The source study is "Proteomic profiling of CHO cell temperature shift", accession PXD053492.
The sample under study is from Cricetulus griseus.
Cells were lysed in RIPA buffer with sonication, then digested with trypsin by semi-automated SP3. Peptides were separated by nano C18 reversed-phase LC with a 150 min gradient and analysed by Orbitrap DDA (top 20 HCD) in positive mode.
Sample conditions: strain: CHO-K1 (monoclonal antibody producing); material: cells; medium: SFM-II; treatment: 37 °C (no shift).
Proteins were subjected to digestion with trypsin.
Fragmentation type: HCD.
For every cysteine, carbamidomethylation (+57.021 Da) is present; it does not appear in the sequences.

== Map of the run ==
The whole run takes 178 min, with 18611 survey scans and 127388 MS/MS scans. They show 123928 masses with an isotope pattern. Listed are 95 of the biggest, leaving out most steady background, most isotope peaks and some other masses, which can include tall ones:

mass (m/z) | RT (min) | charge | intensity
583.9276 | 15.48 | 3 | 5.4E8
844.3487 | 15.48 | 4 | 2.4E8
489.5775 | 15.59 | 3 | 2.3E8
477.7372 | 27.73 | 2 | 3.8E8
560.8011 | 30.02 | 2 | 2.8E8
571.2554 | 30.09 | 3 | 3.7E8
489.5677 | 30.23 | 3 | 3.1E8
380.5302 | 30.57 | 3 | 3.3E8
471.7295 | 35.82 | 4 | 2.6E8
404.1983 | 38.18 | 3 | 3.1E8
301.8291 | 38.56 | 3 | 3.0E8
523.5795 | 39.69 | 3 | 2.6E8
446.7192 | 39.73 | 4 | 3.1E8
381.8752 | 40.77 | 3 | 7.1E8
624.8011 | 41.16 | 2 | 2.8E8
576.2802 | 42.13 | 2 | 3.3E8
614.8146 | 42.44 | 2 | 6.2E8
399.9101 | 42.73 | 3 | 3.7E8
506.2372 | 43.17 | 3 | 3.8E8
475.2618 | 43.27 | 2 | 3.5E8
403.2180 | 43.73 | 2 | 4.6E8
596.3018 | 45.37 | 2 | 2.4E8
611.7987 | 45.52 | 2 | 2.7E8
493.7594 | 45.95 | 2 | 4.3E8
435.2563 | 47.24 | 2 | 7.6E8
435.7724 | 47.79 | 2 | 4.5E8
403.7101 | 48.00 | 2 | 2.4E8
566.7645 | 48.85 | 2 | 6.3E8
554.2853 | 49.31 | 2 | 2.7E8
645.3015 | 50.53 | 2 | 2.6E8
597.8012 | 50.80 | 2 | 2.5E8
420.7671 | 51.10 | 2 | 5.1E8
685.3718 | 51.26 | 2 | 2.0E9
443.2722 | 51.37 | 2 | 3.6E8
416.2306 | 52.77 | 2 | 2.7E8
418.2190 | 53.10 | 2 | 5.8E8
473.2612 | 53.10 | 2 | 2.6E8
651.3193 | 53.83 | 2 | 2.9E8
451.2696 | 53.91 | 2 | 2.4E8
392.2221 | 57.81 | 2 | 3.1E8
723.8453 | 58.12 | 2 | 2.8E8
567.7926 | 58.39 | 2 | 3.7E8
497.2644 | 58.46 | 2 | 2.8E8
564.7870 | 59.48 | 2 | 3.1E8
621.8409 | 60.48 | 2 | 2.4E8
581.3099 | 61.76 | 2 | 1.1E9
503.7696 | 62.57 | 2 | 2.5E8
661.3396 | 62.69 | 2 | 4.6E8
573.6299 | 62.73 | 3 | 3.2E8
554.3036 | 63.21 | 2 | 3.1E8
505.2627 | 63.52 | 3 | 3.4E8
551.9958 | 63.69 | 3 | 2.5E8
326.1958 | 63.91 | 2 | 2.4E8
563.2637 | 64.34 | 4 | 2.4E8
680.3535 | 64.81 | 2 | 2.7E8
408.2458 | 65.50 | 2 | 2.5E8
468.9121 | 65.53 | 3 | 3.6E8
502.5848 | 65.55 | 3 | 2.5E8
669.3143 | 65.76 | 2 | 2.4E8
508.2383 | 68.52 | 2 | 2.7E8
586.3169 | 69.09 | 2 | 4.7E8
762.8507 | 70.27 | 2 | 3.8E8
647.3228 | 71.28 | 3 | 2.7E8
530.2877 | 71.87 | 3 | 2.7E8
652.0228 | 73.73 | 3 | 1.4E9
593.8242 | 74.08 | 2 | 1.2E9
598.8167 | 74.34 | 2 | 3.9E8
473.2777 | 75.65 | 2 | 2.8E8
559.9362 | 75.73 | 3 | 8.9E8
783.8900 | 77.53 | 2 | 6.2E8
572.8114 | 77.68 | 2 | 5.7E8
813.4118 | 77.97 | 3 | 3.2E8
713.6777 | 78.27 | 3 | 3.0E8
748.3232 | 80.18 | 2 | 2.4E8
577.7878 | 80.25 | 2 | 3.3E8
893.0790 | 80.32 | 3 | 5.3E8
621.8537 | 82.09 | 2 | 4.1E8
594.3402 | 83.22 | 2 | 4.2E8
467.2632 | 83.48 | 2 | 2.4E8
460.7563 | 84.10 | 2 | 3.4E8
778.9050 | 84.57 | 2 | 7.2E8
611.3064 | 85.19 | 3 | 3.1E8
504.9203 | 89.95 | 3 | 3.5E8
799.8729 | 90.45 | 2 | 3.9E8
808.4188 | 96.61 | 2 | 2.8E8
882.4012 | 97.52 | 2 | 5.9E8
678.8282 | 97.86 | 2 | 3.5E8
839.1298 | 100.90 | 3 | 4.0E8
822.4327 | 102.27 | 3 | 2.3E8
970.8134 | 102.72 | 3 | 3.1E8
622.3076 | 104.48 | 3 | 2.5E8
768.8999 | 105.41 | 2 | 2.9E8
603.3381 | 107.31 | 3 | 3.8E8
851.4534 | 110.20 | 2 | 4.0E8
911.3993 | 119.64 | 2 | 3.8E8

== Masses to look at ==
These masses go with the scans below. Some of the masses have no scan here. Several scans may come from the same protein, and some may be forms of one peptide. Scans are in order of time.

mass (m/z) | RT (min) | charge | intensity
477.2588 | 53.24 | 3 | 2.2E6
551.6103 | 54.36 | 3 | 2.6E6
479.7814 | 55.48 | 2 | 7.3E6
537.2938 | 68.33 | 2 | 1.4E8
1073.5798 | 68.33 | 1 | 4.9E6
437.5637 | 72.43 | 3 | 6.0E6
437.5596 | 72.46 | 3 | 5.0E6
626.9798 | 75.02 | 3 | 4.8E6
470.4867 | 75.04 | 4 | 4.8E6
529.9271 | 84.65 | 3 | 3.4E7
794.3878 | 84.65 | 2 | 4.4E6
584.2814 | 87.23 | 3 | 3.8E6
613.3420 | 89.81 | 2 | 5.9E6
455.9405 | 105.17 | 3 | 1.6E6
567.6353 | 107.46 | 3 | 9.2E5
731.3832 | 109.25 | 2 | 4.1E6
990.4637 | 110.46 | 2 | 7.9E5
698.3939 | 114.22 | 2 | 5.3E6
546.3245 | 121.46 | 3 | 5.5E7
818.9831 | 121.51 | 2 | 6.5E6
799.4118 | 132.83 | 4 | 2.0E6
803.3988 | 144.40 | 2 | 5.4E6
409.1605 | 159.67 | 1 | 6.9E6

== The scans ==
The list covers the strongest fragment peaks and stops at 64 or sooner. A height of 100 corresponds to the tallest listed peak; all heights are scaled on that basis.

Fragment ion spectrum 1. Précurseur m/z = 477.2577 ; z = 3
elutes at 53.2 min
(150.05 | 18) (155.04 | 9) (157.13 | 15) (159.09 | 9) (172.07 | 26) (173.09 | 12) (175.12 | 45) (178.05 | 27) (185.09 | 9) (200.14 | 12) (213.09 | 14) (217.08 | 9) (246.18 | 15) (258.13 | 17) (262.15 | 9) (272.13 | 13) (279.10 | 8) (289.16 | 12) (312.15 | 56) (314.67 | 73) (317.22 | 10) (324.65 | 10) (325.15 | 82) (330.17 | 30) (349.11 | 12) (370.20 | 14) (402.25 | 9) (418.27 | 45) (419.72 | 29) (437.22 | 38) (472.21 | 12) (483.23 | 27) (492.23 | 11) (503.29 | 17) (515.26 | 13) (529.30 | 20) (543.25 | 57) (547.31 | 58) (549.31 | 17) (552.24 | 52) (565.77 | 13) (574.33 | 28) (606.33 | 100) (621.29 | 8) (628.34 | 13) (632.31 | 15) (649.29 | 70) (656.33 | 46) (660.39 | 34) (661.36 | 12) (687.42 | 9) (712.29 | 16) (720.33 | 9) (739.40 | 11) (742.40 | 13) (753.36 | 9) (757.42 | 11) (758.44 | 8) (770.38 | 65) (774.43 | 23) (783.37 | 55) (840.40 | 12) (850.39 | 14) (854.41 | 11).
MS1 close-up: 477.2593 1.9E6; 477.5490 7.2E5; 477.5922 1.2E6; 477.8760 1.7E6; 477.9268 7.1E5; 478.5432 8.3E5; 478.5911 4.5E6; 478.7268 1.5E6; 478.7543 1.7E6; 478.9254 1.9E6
Identified fragments:
| m/z | ion |
|---|---|
| 246.18 | y2+ |
| 317.22 | y3+ |
| 418.27 | y4+ |
| 547.31 | y5+ |
| 660.39 | y6+ |
| 774.43 | y7+ |
| 472.21 | b4+ |
| 543.25 | b5+ |
| 272.13 | b5++ |
| 656.33 | b6+ |
| 770.38 | b7+ |
| 529.30 | y5-H2O+ |
| 757.42 | y7-NH3+ |
| 606.33 | y11-H2O++ |
| 173.09 | a2+ |
| 515.26 | a5+ |
| 628.34 | a6+ |
Call: AERDALNIETAVK
Confidence: 99%
Source protein: Annexin (Anxa2, A0A8C2QG32)

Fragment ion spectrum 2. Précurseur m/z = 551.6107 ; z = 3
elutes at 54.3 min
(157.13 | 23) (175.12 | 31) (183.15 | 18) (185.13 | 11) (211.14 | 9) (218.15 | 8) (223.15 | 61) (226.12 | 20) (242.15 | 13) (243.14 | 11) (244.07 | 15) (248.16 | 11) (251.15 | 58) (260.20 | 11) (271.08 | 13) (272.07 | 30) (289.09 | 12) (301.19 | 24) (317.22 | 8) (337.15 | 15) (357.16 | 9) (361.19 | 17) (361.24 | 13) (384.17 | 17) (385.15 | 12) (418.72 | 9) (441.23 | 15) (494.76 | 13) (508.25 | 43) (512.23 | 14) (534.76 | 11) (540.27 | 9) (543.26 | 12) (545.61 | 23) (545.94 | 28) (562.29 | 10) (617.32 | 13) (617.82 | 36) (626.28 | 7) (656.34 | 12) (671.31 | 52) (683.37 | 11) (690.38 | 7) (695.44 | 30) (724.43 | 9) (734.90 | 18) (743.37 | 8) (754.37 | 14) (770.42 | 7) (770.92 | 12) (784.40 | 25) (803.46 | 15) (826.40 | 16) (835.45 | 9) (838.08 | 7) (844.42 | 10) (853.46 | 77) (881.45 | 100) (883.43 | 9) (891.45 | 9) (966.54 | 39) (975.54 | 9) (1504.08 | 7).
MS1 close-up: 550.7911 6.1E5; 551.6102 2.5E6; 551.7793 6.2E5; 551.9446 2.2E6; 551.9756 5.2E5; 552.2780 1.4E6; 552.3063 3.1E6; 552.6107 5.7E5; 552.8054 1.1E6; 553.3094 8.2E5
Identified fragments:
| m/z | ion |
|---|---|
| 175.12 | y1+ |
| 361.19 | y3+ |
| 508.25 | y4+ |
| 671.31 | y5+ |
| 784.40 | y6+ |
| 881.45 | y7+ |
| 441.23 | y7++ |
| 562.29 | y9++ |
| 289.09 | b2+ |
| 617.32 | y10-H2O++ |
| 617.82 | y10-NH3++ |
| 271.08 | b2-H2O+ |
| 272.07 | b2-NH3+ |
| 384.17 | b3-H2O+ |
| 385.15 | b3-NH3+ |
| 512.23 | b4-H2O+ |
| 626.28 | b5-H2O+ |
| 754.37 | b6-H2O+ |
| 545.61 | precursor-H2O+++ |
| 545.94 | precursor-NH3+++ |
| 183.15 | internal PL-CO |
| 211.14 | internal PL |
| 242.15 | internal IQ |
| 243.14 | internal NK |
Call: QCIQNKPLYFADR
Confidence: 99%
Source protein: Annexin (Anxa2, A0A8C2QG32)

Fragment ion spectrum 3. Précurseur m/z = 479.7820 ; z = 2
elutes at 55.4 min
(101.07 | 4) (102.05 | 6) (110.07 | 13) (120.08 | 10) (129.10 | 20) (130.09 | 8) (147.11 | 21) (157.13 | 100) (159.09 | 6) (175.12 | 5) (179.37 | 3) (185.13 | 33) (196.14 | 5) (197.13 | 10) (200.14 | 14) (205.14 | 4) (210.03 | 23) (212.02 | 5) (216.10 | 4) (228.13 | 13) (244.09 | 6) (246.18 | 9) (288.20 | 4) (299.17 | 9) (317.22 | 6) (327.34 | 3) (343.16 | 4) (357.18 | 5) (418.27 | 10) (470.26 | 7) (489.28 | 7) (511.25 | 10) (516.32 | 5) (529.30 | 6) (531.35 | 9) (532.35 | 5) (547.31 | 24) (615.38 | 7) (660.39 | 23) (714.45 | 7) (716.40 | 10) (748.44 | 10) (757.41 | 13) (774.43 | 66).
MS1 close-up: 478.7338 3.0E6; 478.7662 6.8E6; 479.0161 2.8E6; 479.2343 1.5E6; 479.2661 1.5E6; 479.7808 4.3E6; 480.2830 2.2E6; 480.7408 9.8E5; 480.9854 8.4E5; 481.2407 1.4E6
Against scan 1, the neutral mass is about 471.20 Da lighter. Shared peaks include scan 1's y2+, y3+, y4+, y5+, y6+ and y7+. Shifted by that mass: that scan's b6+ to 185.13 (b2+ here), b7+ to 299.17 (b3+ here).
Identified fragments:
| m/z | ion |
|---|---|
| 147.11 | y1+ |
| 246.18 | y2+ |
| 317.22 | y3+ |
| 418.27 | y4+ |
| 547.31 | y5+ |
| 660.39 | y6+ |
| 774.43 | y7+ |
| 185.13 | b2+ |
| 299.17 | b3+ |
| 129.10 | y1-H2O+ |
| 130.09 | y1-NH3+ |
| 529.30 | y5-H2O+ |
| 757.41 | y7-NH3+ |
| 157.13 | a2+ |
| 200.14 | internal LN-CO |
| 228.13 | internal LN |
| 357.18 | internal NIE |
| 470.26 | internal LNIE |
| 102.05 | imm E |
Call: ALNIETAVK
Confidence: 99%
Source protein: Annexin (Anxa2, A0A8C2QG32)

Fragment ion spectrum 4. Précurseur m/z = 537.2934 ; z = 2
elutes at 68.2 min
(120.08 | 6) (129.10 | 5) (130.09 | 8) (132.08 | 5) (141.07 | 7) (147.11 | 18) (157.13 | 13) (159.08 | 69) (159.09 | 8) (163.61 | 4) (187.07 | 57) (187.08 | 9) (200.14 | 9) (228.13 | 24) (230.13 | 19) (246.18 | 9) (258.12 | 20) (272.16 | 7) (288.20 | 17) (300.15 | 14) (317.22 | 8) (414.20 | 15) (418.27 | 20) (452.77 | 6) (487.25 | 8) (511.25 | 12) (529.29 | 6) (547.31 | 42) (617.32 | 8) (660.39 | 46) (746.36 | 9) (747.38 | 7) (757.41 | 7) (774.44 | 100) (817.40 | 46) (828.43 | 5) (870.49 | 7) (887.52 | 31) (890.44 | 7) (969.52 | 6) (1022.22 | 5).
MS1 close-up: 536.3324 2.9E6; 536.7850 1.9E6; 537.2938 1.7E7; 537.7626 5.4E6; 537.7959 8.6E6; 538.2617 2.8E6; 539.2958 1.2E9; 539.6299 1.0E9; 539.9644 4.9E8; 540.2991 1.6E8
Relative to scan 3, the neutral mass is about 115.02 Da heavier. Shared peaks include scan 3's y1+, y2+, y3+, y4+, y5+, y6+ and y7+. Moved by the same mass: scan 3's b2+ to 300.15 (b3+ here), b3+ to 414.20 (b4+ here).
Identified fragments:
| m/z | ion |
|---|---|
| 147.11 | y1+ |
| 246.18 | y2+ |
| 317.22 | y3+ |
| 418.27 | y4+ |
| 547.31 | y5+ |
| 660.39 | y6+ |
| 774.44 | y7+ |
| 887.52 | y8+ |
| 187.07 | b2+ |
| 300.15 | b3+ |
| 414.20 | b4+ |
| 129.10 | y1-H2O+ |
| 130.09 | y1-NH3+ |
| 529.29 | y5-H2O+ |
| 757.41 | y7-NH3+ |
| 870.49 | y8-NH3+ |
| 159.08 | a2+ |
| 272.16 | a3+ |
| 200.14 | internal LN-CO |
| 228.13 | internal LN |
Call: DALNIETAVK
Confidence: 99%
Source protein: Annexin (Anxa2, A0A8C2QG32)

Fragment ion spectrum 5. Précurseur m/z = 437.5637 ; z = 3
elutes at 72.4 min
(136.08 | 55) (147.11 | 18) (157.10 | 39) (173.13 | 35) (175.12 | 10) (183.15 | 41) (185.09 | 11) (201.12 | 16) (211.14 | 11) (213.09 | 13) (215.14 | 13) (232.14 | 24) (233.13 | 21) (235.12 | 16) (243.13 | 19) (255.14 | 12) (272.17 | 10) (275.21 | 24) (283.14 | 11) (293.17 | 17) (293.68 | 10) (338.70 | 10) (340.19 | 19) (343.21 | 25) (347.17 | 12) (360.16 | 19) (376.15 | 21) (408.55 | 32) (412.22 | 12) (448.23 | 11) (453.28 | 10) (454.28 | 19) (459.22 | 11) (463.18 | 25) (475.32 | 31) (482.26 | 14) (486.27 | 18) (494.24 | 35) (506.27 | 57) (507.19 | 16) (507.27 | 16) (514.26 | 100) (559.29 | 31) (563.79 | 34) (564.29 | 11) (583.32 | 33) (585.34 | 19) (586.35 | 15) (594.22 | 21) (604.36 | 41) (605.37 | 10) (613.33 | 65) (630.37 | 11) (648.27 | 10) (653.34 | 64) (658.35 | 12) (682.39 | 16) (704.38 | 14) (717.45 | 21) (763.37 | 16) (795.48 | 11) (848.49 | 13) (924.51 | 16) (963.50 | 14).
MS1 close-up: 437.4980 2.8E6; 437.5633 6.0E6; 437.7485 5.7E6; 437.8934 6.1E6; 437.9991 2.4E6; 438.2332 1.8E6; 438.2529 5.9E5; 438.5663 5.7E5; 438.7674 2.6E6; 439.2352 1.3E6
Identified fragments:
| m/z | ion |
|---|---|
| 147.11 | y1+ |
| 275.21 | y2+ |
| 475.32 | y4+ |
| 604.36 | y5+ |
| 717.45 | y6+ |
| 848.49 | y7+ |
| 482.26 | y8++ |
| 563.79 | y9++ |
| 408.55 | y10+++ |
| 185.09 | b2+ |
| 463.18 | b4+ |
| 594.22 | b5+ |
| 586.35 | y5-H2O+ |
| 293.68 | y5-H2O++ |
| 157.10 | a2+ |
| 360.16 | internal DML |
| 376.15 | internal PYD |
| 507.19 | internal PYDM |
| 136.08 | imm Y |
Call: SPYDMLESIKK
Confidence: 90%
Source protein: Annexin (Anxa2, A0A8C2QG32)

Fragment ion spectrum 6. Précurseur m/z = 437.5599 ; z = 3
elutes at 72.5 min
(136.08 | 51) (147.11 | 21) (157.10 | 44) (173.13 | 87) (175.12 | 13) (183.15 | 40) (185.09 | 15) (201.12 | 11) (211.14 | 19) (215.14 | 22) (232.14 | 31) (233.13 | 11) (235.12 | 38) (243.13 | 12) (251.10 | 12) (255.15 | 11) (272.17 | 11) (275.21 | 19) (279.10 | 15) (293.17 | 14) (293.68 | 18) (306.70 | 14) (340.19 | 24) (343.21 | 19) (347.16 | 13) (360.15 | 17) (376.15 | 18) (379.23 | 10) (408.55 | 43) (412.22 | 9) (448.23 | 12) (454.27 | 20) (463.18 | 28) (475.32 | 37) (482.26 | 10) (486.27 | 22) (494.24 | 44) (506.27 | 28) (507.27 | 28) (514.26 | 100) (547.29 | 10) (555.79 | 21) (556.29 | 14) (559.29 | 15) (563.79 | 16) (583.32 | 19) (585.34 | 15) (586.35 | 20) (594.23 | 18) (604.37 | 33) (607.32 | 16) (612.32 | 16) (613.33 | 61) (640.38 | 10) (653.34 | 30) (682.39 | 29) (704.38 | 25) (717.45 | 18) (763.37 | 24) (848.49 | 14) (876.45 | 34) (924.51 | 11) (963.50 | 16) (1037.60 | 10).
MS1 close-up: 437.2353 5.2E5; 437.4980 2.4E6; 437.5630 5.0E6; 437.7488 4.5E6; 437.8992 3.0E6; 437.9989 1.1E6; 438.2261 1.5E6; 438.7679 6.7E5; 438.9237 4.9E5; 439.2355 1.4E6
Same precursor as scan 5 and at about the same time. The peaks in common include that scan's y2+, y4+, y5+, y6+, y7+, y8++, y9++ and y10+++.
Identified fragments:
| m/z | ion |
|---|---|
| 147.11 | y1+ |
| 275.21 | y2+ |
| 475.32 | y4+ |
| 604.37 | y5+ |
| 717.45 | y6+ |
| 848.49 | y7+ |
| 482.26 | y8++ |
| 563.79 | y9++ |
| 612.32 | y10++ |
| 408.55 | y10+++ |
| 185.09 | b2+ |
| 463.18 | b4+ |
| 594.23 | b5+ |
| 586.35 | y5-H2O+ |
| 293.68 | y5-H2O++ |
| 157.10 | a2+ |
| 376.15 | internal PYD |
| 136.08 | imm Y |
Call: SPYDMLESIKK
Confidence: 99%
Source protein: Annexin (Anxa2, A0A8C2QG32)

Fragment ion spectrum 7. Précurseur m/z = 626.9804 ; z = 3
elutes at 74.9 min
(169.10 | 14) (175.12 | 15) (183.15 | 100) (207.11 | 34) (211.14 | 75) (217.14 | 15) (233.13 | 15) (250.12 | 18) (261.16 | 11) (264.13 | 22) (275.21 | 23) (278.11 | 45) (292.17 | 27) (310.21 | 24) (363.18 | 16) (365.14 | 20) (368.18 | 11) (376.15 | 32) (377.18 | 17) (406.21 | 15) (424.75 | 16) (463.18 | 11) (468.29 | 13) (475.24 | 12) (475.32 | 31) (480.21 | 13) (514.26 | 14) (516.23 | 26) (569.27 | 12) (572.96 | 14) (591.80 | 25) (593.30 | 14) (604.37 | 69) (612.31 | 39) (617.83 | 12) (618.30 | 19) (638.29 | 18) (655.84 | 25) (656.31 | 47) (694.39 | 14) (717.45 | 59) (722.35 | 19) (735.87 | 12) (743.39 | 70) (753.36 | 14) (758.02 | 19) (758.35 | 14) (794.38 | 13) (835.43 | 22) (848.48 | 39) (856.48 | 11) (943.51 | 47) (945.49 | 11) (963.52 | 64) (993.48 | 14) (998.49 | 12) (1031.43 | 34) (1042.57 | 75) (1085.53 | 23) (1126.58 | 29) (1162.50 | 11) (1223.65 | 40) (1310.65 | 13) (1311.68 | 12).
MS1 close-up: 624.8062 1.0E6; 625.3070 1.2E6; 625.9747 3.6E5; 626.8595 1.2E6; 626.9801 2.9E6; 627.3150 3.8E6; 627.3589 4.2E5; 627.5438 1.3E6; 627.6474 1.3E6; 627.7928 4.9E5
Against scan 5, the neutral mass is about 568.25 Da heavier. Shared peaks include scan 5's y2+, y4+, y5+, y6+ and y7+. Moved by the same mass: scan 5's b4+ to 1031.43 (b8+ here).
Identified fragments:
| m/z | ion |
|---|---|
| 275.21 | y2+ |
| 475.32 | y4+ |
| 604.37 | y5+ |
| 717.45 | y6+ |
| 848.48 | y7+ |
| 424.75 | y7++ |
| 963.52 | y8+ |
| 1126.58 | y9+ |
| 1223.65 | y10+ |
| 612.31 | y10++ |
| 1310.65 | y11+ |
| 655.84 | y11++ |
| 794.38 | y13++ |
| 292.17 | b2+ |
| 406.21 | b3+ |
| 569.27 | b4+ |
| 656.31 | b5+ |
| 753.36 | b6+ |
| 377.18 | b6++ |
| 1031.43 | b8+ |
| 516.23 | b8++ |
| 1162.50 | b9+ |
| 638.29 | b10++ |
| 945.49 | y8-H2O+ |
| 368.18 | b6-H2O++ |
| 250.12 | internal NY-CO |
| 278.11 | internal NY |
| 365.14 | internal NYS |
| 376.15 | internal PYD |
| 463.18 | internal SPYD |
Call: YKNYSPYDMLESIKK
Confidence: 99%
Source protein: Annexin (Anxa2, A0A8C2QG32)

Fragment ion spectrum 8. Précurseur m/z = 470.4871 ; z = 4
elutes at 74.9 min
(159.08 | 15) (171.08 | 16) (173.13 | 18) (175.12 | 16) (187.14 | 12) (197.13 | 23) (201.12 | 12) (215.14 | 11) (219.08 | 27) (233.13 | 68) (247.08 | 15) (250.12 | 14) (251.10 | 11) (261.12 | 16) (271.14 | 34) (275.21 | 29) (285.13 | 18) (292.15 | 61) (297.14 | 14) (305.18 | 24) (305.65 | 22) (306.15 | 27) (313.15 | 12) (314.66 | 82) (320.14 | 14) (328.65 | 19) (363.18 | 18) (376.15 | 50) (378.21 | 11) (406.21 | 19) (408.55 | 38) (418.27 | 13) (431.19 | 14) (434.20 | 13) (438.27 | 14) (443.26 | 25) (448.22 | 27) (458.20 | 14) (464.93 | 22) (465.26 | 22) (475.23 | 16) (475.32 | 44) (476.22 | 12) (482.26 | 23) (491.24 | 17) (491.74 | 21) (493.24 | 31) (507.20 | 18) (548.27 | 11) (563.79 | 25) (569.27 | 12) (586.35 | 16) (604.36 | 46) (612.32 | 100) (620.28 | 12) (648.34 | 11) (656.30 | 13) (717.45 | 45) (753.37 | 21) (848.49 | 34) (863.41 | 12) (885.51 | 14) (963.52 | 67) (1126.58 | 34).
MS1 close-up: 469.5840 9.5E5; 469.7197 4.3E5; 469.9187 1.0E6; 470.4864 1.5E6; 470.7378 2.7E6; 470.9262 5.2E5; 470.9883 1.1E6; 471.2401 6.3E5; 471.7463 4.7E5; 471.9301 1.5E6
The same neutral mass as scan 7, in a different charge state and at about the same time. Recurring here: scan 7's y2+, y4+, y5+, y6+, y7+, y8+, y9+ and y10++.
Identified fragments:
| m/z | ion |
|---|---|
| 275.21 | y2+ |
| 475.32 | y4+ |
| 604.36 | y5+ |
| 717.45 | y6+ |
| 848.49 | y7+ |
| 963.52 | y8+ |
| 482.26 | y8++ |
| 1126.58 | y9+ |
| 563.79 | y9++ |
| 612.32 | y10++ |
| 408.55 | y10+++ |
| 406.21 | b3+ |
| 569.27 | b4+ |
| 656.30 | b5+ |
| 328.65 | b5++ |
| 586.35 | y5-H2O+ |
| 320.14 | b5-NH3++ |
| 378.21 | a3+ |
| 376.15 | internal PYD |
| 493.24 | internal KNYS |
| 620.28 | internal PYDML |
Call: YKNYSPYDMLESIKK
Confidence: 99%
Source protein: Annexin (Anxa2, A0A8C2QG32)

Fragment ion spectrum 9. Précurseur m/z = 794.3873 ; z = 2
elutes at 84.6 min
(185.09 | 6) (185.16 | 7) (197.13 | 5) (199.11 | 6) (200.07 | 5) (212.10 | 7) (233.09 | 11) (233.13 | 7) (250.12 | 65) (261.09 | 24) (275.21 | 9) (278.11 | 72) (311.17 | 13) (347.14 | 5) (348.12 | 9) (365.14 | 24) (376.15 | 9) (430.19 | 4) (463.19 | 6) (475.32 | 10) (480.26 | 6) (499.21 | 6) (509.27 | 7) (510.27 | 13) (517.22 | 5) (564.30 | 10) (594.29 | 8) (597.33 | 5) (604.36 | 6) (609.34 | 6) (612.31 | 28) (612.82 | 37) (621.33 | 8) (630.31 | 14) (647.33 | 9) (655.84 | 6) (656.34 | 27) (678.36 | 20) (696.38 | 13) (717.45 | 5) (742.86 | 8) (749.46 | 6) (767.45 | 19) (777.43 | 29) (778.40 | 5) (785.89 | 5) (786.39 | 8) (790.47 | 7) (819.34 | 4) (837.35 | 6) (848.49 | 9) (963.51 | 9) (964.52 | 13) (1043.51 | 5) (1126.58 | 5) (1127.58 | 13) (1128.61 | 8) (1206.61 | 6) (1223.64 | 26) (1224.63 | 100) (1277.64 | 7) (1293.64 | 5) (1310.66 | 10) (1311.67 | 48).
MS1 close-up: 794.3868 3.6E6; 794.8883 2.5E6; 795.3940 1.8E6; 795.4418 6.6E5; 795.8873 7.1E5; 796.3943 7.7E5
Compared with scan 5, the neutral mass is about 277.09 Da heavier. The peaks in common include that scan's y2+, y4+, y5+, y6+ and y7+.
Identified fragments:
| m/z | ion |
|---|---|
| 275.21 | y2+ |
| 475.32 | y4+ |
| 604.36 | y5+ |
| 717.45 | y6+ |
| 848.49 | y7+ |
| 963.51 | y8+ |
| 1126.58 | y9+ |
| 1223.64 | y10+ |
| 612.31 | y10++ |
| 1310.66 | y11+ |
| 655.84 | y11++ |
| 278.11 | b2+ |
| 365.14 | b3+ |
| 1206.61 | y10-NH3+ |
| 1293.64 | y11-NH3+ |
| 647.33 | y11-NH3++ |
| 261.09 | b2-NH3+ |
| 347.14 | b3-H2O+ |
| 348.12 | b3-NH3+ |
| 250.12 | a2+ |
| 376.15 | internal PYD |
| 463.19 | internal SPYD |
Call: NYSPYDMLESIKK
Confidence: 99%
Source protein: Annexin (Anxa2, A0A8C2QG32)

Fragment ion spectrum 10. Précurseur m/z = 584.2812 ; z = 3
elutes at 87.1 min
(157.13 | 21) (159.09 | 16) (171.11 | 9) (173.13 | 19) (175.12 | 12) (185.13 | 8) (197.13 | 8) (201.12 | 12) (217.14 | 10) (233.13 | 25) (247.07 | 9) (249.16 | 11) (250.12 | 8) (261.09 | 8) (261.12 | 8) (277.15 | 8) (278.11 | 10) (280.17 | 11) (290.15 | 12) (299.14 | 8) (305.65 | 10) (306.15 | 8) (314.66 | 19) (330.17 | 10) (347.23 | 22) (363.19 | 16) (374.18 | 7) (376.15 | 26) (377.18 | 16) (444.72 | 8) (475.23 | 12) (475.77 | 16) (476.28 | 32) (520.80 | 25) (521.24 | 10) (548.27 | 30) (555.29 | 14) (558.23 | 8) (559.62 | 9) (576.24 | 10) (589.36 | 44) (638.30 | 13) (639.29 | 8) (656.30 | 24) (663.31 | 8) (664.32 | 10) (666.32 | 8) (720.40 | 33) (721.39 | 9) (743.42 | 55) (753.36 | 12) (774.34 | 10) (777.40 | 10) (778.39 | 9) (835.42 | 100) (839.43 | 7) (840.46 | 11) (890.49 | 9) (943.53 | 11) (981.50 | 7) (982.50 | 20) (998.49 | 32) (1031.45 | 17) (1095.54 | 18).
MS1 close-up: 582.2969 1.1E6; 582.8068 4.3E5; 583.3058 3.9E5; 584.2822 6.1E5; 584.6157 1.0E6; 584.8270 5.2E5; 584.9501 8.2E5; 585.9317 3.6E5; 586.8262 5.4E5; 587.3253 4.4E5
Relative to scan 8, this peptide measures about 128.10 Da lighter. The peaks in common include that scan's b5+. Shifted by that mass: that scan's y4+ to 347.23 (y3+ here), y5+ to 476.28 (y4+ here), y6+ to 589.36 (y5+ here), y7+ to 720.40 (y6+ here), y8+ to 835.42 (y7+ here).
Identified fragments:
| m/z | ion |
|---|---|
| 347.23 | y3+ |
| 476.28 | y4+ |
| 589.36 | y5+ |
| 720.40 | y6+ |
| 835.42 | y7+ |
| 998.49 | y8+ |
| 1095.54 | y9+ |
| 548.27 | y9++ |
| 656.30 | b5+ |
| 753.36 | b6+ |
| 377.18 | b6++ |
| 1031.45 | b8+ |
| 638.30 | b10++ |
| 664.32 | y11-H2O++ |
| 639.29 | b5-NH3+ |
| 173.13 | internal SI-CO |
| 201.12 | internal SI |
| 233.13 | internal PY-CO |
| 247.07 | internal DM |
| 250.12 | internal NY-CO |
| 261.12 | internal PY |
| 278.11 | internal NY |
| 330.17 | internal LES |
| 374.18 | internal MLE |
| 376.15 | internal PYD |
Call: YKNYSPYDMLESIK
Confidence: 98%
Source protein: Annexin (Anxa2, A0A8C2QG32)

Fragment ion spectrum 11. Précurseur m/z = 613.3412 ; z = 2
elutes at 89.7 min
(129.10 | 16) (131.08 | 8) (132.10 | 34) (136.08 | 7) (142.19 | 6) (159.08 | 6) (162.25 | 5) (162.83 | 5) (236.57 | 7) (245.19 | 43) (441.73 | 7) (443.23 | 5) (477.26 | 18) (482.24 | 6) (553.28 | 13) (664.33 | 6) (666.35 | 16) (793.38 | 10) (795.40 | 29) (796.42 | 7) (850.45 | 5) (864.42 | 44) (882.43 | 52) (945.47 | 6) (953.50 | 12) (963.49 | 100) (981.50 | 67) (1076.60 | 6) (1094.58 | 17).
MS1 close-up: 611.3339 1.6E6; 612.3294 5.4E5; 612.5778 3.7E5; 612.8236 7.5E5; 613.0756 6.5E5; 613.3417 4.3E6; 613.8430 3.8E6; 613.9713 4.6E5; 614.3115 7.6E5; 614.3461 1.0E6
Identified fragments:
| m/z | ion |
|---|---|
| 132.10 | y1+ |
| 245.19 | y2+ |
| 159.08 | b2+ |
| 553.28 | b6+ |
| 666.35 | b7+ |
| 795.40 | b8+ |
| 882.43 | b9+ |
| 981.50 | b10+ |
| 1094.58 | b11+ |
| 864.42 | b9-H2O+ |
| 963.49 | b10-H2O+ |
| 482.24 | b10-H2O++ |
| 131.08 | a2+ |
| 953.50 | a10+ |
Call: SALSGHLESVIL
Confidence: 99%
Source protein: Annexin (Anxa2, A0A8C2QG32)

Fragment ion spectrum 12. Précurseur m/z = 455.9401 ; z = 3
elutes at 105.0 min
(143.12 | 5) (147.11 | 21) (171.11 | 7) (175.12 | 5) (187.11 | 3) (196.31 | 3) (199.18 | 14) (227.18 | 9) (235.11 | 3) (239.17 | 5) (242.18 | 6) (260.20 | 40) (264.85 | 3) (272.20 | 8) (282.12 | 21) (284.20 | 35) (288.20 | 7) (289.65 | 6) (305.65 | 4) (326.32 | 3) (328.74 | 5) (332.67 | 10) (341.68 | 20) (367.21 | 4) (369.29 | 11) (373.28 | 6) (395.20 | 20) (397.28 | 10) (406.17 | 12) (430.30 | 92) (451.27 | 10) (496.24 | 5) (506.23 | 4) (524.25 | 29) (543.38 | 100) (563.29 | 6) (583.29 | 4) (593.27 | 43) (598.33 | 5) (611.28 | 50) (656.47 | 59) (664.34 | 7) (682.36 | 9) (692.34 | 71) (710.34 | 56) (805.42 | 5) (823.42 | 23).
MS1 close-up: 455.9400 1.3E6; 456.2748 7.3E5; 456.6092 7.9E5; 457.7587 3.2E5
Identified fragments:
| m/z | ion |
|---|---|
| 147.11 | y1+ |
| 260.20 | y2+ |
| 373.28 | y3+ |
| 430.30 | y4+ |
| 543.38 | y5+ |
| 272.20 | y5++ |
| 656.47 | y6+ |
| 328.74 | y6++ |
| 282.12 | b3+ |
| 395.20 | b4+ |
| 524.25 | b5+ |
| 611.28 | b6+ |
| 710.34 | b7+ |
| 823.42 | b8+ |
| 242.18 | y2-H2O+ |
| 506.23 | b5-H2O+ |
| 593.27 | b6-H2O+ |
| 692.34 | b7-H2O+ |
| 805.42 | b8-H2O+ |
| 367.21 | a4+ |
| 583.29 | a6+ |
| 143.12 | internal LG-CO |
| 171.11 | internal LG |
| 187.11 | internal SV |
| 199.18 | internal IL-CO |
| 227.18 | internal IL |
| 284.20 | internal ILG |
| 397.28 | internal ILGL |
Call: SGHLESVILGLLK
Confidence: 99%
Source protein: Annexin (Anxa2, A0A8C2QG32)

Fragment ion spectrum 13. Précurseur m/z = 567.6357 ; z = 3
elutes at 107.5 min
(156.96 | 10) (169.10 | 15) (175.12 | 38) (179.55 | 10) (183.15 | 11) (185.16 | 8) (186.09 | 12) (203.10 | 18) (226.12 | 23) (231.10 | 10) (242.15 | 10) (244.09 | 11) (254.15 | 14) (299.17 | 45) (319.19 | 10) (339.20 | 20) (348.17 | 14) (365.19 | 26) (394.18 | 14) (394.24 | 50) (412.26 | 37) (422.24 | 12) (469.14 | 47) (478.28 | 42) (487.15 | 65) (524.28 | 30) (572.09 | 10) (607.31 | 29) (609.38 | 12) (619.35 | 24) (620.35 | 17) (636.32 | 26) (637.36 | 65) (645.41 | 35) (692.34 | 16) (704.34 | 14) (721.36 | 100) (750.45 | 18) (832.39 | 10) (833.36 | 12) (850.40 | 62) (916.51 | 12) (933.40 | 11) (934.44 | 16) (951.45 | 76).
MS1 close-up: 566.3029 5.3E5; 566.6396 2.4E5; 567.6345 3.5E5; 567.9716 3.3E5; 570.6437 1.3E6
Identified fragments:
| m/z | ion |
|---|---|
| 175.12 | y1+ |
| 365.19 | y2+ |
| 478.28 | y3+ |
| 607.31 | y4+ |
| 721.36 | y5+ |
| 850.40 | y6+ |
| 951.45 | y7+ |
| 186.09 | b2+ |
| 299.17 | b3+ |
| 412.26 | b4+ |
| 637.36 | b7+ |
| 750.45 | b8+ |
| 348.17 | y2-NH3+ |
| 704.34 | y5-NH3+ |
| 832.39 | y6-H2O+ |
| 934.44 | y7-NH3+ |
| 636.32 | y11-H2O++ |
| 394.24 | b4-H2O+ |
| 619.35 | b7-H2O+ |
| 620.35 | b7-NH3+ |
| 169.10 | internal PA |
| 203.10 | internal TE-CO |
| 226.12 | internal PAG |
| 231.10 | internal TE |
| 242.15 | internal AGL |
| 244.09 | internal EN |
| 339.20 | internal IPAG |
Call: QGIIPAGLTENELW(+3.99)R
Confidence: 90%
Source protein: Sideroflexin-1 (H671_3g8534, A0A061ICT4)

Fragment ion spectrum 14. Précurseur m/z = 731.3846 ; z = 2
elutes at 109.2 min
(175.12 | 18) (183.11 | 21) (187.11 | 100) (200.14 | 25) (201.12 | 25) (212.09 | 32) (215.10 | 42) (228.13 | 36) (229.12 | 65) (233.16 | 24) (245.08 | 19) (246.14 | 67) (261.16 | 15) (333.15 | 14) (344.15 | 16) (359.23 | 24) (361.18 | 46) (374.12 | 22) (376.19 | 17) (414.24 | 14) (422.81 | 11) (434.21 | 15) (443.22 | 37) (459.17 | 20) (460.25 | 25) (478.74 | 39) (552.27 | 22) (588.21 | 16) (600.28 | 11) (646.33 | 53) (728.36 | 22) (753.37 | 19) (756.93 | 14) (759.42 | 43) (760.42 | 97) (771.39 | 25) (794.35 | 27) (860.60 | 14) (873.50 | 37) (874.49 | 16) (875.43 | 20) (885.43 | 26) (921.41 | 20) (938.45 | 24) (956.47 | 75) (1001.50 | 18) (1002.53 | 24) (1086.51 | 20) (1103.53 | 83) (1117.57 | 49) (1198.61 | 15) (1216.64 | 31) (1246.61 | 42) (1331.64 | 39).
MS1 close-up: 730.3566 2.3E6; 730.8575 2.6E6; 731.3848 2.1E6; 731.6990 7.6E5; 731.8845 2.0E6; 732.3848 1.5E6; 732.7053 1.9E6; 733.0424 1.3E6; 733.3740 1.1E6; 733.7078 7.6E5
Identified fragments:
| m/z | ion |
|---|---|
| 246.14 | y2+ |
| 359.23 | y3+ |
| 229.12 | b2+ |
| 414.24 | b4+ |
| 771.39 | b7+ |
| 885.43 | b8+ |
| 443.22 | b8++ |
| 956.47 | b9+ |
| 478.74 | b9++ |
| 1103.53 | b10+ |
| 552.27 | b10++ |
| 228.13 | y2-H2O+ |
| 753.37 | b7-H2O+ |
| 434.21 | b8-H2O++ |
| 938.45 | b9-H2O+ |
| 1086.51 | b10-NH3+ |
| 1198.61 | b11-H2O+ |
| 201.12 | a2+ |
| 333.15 | internal NAF |
Call: EVKGDLENAFLNL
Confidence: 99%
Source protein: Annexin (Anxa2, A0A8C2QG32)

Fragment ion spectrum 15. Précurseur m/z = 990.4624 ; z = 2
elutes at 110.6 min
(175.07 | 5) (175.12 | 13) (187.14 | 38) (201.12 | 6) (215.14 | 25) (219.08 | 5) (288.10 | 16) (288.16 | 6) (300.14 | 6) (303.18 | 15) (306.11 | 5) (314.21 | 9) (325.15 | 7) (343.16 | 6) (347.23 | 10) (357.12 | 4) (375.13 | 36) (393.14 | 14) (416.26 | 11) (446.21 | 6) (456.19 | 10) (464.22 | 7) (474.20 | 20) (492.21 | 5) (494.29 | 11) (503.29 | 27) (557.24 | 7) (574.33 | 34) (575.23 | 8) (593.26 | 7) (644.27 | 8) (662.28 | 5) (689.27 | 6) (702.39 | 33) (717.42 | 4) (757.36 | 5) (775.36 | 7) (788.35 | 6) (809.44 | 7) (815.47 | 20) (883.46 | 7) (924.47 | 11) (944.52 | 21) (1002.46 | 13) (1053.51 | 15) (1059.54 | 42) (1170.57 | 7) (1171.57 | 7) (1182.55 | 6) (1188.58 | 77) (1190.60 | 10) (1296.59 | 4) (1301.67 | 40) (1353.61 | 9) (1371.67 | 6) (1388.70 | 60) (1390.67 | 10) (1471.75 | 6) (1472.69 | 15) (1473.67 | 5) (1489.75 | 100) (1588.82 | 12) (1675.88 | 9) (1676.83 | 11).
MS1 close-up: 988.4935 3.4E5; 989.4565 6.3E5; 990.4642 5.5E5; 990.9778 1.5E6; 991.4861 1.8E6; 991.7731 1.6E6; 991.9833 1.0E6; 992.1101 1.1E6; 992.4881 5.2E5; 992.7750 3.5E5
Identified fragments: -
Call: no confident match

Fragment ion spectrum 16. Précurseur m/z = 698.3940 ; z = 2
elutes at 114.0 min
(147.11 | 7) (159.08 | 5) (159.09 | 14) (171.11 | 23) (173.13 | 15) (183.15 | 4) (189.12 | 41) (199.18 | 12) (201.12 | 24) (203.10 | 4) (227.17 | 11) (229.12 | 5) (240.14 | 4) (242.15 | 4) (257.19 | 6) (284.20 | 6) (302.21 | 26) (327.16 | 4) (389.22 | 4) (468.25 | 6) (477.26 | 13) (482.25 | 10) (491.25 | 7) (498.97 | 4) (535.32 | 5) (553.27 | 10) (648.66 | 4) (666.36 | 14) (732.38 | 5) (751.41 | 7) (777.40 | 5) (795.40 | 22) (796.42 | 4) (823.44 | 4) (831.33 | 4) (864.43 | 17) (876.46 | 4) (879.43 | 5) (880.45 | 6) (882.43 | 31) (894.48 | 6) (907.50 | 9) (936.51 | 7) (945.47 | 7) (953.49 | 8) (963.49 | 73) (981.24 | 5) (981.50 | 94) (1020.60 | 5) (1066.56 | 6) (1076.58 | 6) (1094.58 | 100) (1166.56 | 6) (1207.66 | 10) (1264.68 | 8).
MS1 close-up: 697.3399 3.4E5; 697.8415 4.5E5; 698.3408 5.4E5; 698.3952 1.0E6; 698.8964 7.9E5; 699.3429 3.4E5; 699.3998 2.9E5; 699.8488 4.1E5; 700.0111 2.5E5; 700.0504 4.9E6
Compared with scan 11, the neutral mass is about 170.11 Da heavier. Shared peaks include scan 11's b2+, b6+, b7+, b8+, b9+, b10+ and b11+. Shifted by that mass: that scan's y1+ to 302.21 (y3+ here).
Identified fragments:
| m/z | ion |
|---|---|
| 189.12 | y2+ |
| 302.21 | y3+ |
| 159.08 | b2+ |
| 553.27 | b6+ |
| 666.36 | b7+ |
| 795.40 | b8+ |
| 882.43 | b9+ |
| 981.50 | b10+ |
| 491.25 | b10++ |
| 1094.58 | b11+ |
| 1207.66 | b12+ |
| 1264.68 | b13+ |
| 171.11 | y2-H2O+ |
| 284.20 | y3-H2O+ |
| 963.49 | b10-H2O+ |
| 482.25 | b10-H2O++ |
| 1076.58 | b11-H2O+ |
| 173.13 | internal LS-CO |
| 199.18 | internal IL-CO |
| 201.12 | internal LS |
| 227.17 | internal IL |
Call: SALSGHLESVILGL
Confidence: 99%
Source protein: Annexin (Anxa2, A0A8C2QG32)

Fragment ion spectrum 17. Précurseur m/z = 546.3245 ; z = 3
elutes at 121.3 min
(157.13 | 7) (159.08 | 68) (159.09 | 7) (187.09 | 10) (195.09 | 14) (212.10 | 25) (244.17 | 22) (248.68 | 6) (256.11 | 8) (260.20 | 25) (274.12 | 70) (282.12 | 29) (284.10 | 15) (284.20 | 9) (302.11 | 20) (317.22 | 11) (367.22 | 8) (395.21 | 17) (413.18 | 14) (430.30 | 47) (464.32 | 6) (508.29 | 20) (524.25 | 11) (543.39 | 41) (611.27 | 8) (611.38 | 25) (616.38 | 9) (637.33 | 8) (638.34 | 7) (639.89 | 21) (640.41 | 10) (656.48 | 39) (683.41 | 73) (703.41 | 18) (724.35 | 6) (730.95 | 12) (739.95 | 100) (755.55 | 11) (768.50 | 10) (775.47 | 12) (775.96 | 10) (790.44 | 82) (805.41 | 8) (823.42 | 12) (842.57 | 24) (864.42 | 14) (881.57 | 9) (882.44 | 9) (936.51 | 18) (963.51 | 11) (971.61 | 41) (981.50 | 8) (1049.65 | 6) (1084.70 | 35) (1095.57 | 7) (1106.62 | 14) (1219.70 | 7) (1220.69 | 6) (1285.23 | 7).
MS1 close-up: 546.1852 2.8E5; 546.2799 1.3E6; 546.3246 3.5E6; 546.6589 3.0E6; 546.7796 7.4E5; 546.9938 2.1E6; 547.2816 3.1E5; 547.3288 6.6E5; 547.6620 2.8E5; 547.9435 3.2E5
Against scan 16, the neutral mass is about 241.18 Da heavier. The peaks in common include scan 16's b2+, b9+ and b10+. Moved by the same mass: that scan's y2+ to 430.30 (y4+ here), y3+ to 543.39 (y5+ here).
Identified fragments:
| m/z | ion |
|---|---|
| 260.20 | y2+ |
| 430.30 | y4+ |
| 543.39 | y5+ |
| 656.48 | y6+ |
| 755.55 | y7+ |
| 842.57 | y8+ |
| 971.61 | y9+ |
| 1084.70 | y10+ |
| 611.38 | y11++ |
| 639.89 | y12++ |
| 683.41 | y13++ |
| 739.95 | y14++ |
| 775.47 | y15++ |
| 159.08 | b2+ |
| 882.44 | b9+ |
| 981.50 | b10+ |
| 730.95 | y14-H2O++ |
| 864.42 | b9-H2O+ |
| 244.17 | a3+ |
| 195.09 | internal GH |
| 282.12 | internal SGH |
| 284.20 | internal ILG |
| 395.21 | internal LSGH |
Call: SALSGHLESVILGLLK
Confidence: 99%
Source protein: Annexin (Anxa2, A0A8C2QG32)
Probably co-isolated: DWSSWLGLK (2+), giving b2+ 302.11, y3+ 317.22, y5+ 616.38, y6+ 703.41, y7+ 790.44

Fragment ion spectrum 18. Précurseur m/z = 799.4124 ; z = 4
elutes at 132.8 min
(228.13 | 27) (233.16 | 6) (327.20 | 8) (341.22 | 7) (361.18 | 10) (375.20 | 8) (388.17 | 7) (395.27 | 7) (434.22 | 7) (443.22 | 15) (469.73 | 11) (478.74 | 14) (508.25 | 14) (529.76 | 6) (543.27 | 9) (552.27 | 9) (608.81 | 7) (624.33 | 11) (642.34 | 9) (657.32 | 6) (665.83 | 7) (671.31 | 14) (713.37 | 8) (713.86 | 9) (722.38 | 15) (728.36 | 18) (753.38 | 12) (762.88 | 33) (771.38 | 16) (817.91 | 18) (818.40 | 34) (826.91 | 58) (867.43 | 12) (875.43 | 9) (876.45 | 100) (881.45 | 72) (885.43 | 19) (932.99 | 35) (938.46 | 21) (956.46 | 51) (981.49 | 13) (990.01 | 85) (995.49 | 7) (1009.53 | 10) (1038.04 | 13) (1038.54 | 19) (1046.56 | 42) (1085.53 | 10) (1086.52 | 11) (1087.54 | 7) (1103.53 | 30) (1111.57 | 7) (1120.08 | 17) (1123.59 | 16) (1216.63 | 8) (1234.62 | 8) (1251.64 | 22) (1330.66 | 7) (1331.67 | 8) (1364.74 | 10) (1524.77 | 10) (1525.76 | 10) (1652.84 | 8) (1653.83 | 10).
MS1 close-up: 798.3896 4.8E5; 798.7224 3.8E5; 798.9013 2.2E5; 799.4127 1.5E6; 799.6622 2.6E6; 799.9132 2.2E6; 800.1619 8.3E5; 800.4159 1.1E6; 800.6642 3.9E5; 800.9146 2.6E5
Against scan 2, the neutral mass is about 1541.81 Da heavier. Shared peaks include scan 2's y3+, y4+, y5+ and y7+.
Identified fragments:
| m/z | ion |
|---|---|
| 361.18 | y3+ |
| 508.25 | y4+ |
| 671.31 | y5+ |
| 881.45 | y7+ |
| 1009.53 | y8+ |
| 1123.59 | y9+ |
| 375.20 | y9+++ |
| 1251.64 | y10+ |
| 1364.74 | y11+ |
| 1524.77 | y12+ |
| 762.88 | y12++ |
| 1652.84 | y13+ |
| 826.91 | y13++ |
| 876.45 | y14++ |
| 932.99 | y15++ |
| 990.01 | y16++ |
| 1046.56 | y17++ |
| 1120.08 | y18++ |
| 642.34 | b6+ |
| 771.38 | b7+ |
| 885.43 | b8+ |
| 443.22 | b8++ |
| 956.46 | b9+ |
| 478.74 | b9++ |
| 1103.53 | b10+ |
| 552.27 | b10++ |
| 1216.63 | b11+ |
| 608.81 | b11++ |
| 1330.66 | b12+ |
| 665.83 | b12++ |
| 722.38 | b13++ |
| 1234.62 | y10-NH3+ |
| 817.91 | y13-H2O++ |
| 818.40 | y13-NH3++ |
| 981.49 | y16-NH3++ |
| 1038.04 | y17-NH3++ |
| 1111.57 | y18-NH3++ |
| 624.33 | b6-H2O+ |
| 753.38 | b7-H2O+ |
| 867.43 | b8-H2O+ |
| 434.22 | b8-H2O++ |
| 938.46 | b9-H2O+ |
| 469.73 | b9-H2O++ |
| 1085.53 | b10-H2O+ |
| 1086.52 | b10-NH3+ |
| 543.27 | b10-H2O++ |
| 657.32 | b12-NH3++ |
| 713.37 | b13-H2O++ |
| 713.86 | b13-NH3++ |
| 1525.76 | b14-NH3+ |
| 1653.83 | b15-NH3+ |
| 228.13 | internal LN |
| 327.20 | internal NLV |
| 341.22 | internal LNL |
| 388.17 | internal VQC |
| 1038.54 | y17-NH3++ isotope |
| 1331.67 | b12+ isotope |
Call: EVKGDLENAFLNLVQCIQNKPLYFADR
Confidence: 99%
Source protein: Annexin (Anxa2, A0A8C2QG32)

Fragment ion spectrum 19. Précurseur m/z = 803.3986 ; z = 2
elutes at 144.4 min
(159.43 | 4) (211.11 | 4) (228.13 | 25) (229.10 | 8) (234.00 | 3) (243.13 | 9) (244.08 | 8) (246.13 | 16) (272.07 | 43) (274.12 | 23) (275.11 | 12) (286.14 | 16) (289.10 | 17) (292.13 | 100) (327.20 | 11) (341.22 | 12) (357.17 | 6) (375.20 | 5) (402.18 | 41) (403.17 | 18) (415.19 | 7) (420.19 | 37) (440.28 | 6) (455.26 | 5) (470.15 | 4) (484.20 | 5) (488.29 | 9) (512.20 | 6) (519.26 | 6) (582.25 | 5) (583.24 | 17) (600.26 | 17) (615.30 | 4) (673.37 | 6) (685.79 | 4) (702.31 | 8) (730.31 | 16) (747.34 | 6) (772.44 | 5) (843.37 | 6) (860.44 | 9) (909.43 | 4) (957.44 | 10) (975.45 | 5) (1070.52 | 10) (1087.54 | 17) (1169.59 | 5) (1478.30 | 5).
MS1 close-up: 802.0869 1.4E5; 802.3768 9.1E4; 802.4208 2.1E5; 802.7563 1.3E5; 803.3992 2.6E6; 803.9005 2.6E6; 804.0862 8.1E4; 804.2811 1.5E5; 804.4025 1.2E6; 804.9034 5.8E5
Identified fragments:
| m/z | ion |
|---|---|
| 292.13 | y2+ |
| 420.19 | y3+ |
| 519.26 | y4+ |
| 286.14 | b3+ |
| 415.19 | b4+ |
| 600.26 | b6+ |
| 747.34 | b7+ |
| 1087.54 | b10+ |
| 274.12 | y2-H2O+ |
| 402.18 | y3-H2O+ |
| 403.17 | y3-NH3+ |
| 512.20 | b5-NH3+ |
| 582.25 | b6-H2O+ |
| 583.24 | b6-NH3+ |
| 730.31 | b7-NH3+ |
| 957.44 | b9-NH3+ |
| 1070.52 | b10-NH3+ |
| 1169.59 | b11-NH3+ |
| 228.13 | internal LN |
| 243.13 | internal LE |
| 289.10 | internal QC |
| 327.20 | internal NLV |
| 341.22 | internal LNL |
| 357.17 | internal LEN |
| 375.20 | internal FLN |
| 455.26 | internal NLVQ |
| 488.29 | internal FLNL |
Call: GDLENAFLNLVQCI
Confidence: 99%
Source protein: Annexin (Anxa2, A0A8C2QG32)

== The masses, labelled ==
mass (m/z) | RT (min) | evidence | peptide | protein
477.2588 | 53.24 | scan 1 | AERDALNIETAVK | Anxa2
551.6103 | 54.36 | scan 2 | QCIQNKPLYFADR | Anxa2
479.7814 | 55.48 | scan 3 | ALNIETAVK | Anxa2
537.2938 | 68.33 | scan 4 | DALNIETAVK | Anxa2
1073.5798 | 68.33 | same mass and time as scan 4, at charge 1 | DALNIETAVK | Anxa2
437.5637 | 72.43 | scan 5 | SPYDMLESIKK | Anxa2
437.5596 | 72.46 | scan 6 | SPYDMLESIKK | Anxa2
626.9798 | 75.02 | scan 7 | YKNYSPYDMLESIKK | Anxa2
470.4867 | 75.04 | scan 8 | YKNYSPYDMLESIKK | Anxa2
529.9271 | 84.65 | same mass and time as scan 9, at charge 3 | NYSPYDMLESIKK | Anxa2
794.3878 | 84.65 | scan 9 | NYSPYDMLESIKK | Anxa2
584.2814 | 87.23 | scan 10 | YKNYSPYDMLESIK | Anxa2
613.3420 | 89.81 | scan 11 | SALSGHLESVIL | Anxa2
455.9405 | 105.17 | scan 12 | SGHLESVILGLLK | Anxa2
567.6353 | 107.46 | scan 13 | QGIIPAGLTENELW(+3.99)R | Sideroflexin-1 (A0A061ICT4)
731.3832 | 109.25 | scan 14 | EVKGDLENAFLNL | Anxa2
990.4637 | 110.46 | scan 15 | unknown | -
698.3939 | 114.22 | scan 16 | SALSGHLESVILGL | Anxa2
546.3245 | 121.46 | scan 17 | SALSGHLESVILGLLK | Anxa2
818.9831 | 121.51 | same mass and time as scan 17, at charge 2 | SALSGHLESVILGLLK | Anxa2
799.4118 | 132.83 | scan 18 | EVKGDLENAFLNLVQCIQNKPLYFADR | Anxa2
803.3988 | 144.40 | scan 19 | GDLENAFLNLVQCI | Anxa2
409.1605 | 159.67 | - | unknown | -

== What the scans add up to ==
- Scans 1, 2, 3, 4, 5, 6, 7, 8, 9, 10, 11, 12, 14, 16, 17, 18 and 19: 15 peptides of Annexin (Anxa2, A0A8C2QG32). These scans cover residues 35-47, 89-104 and 232-273 of its 339 residues.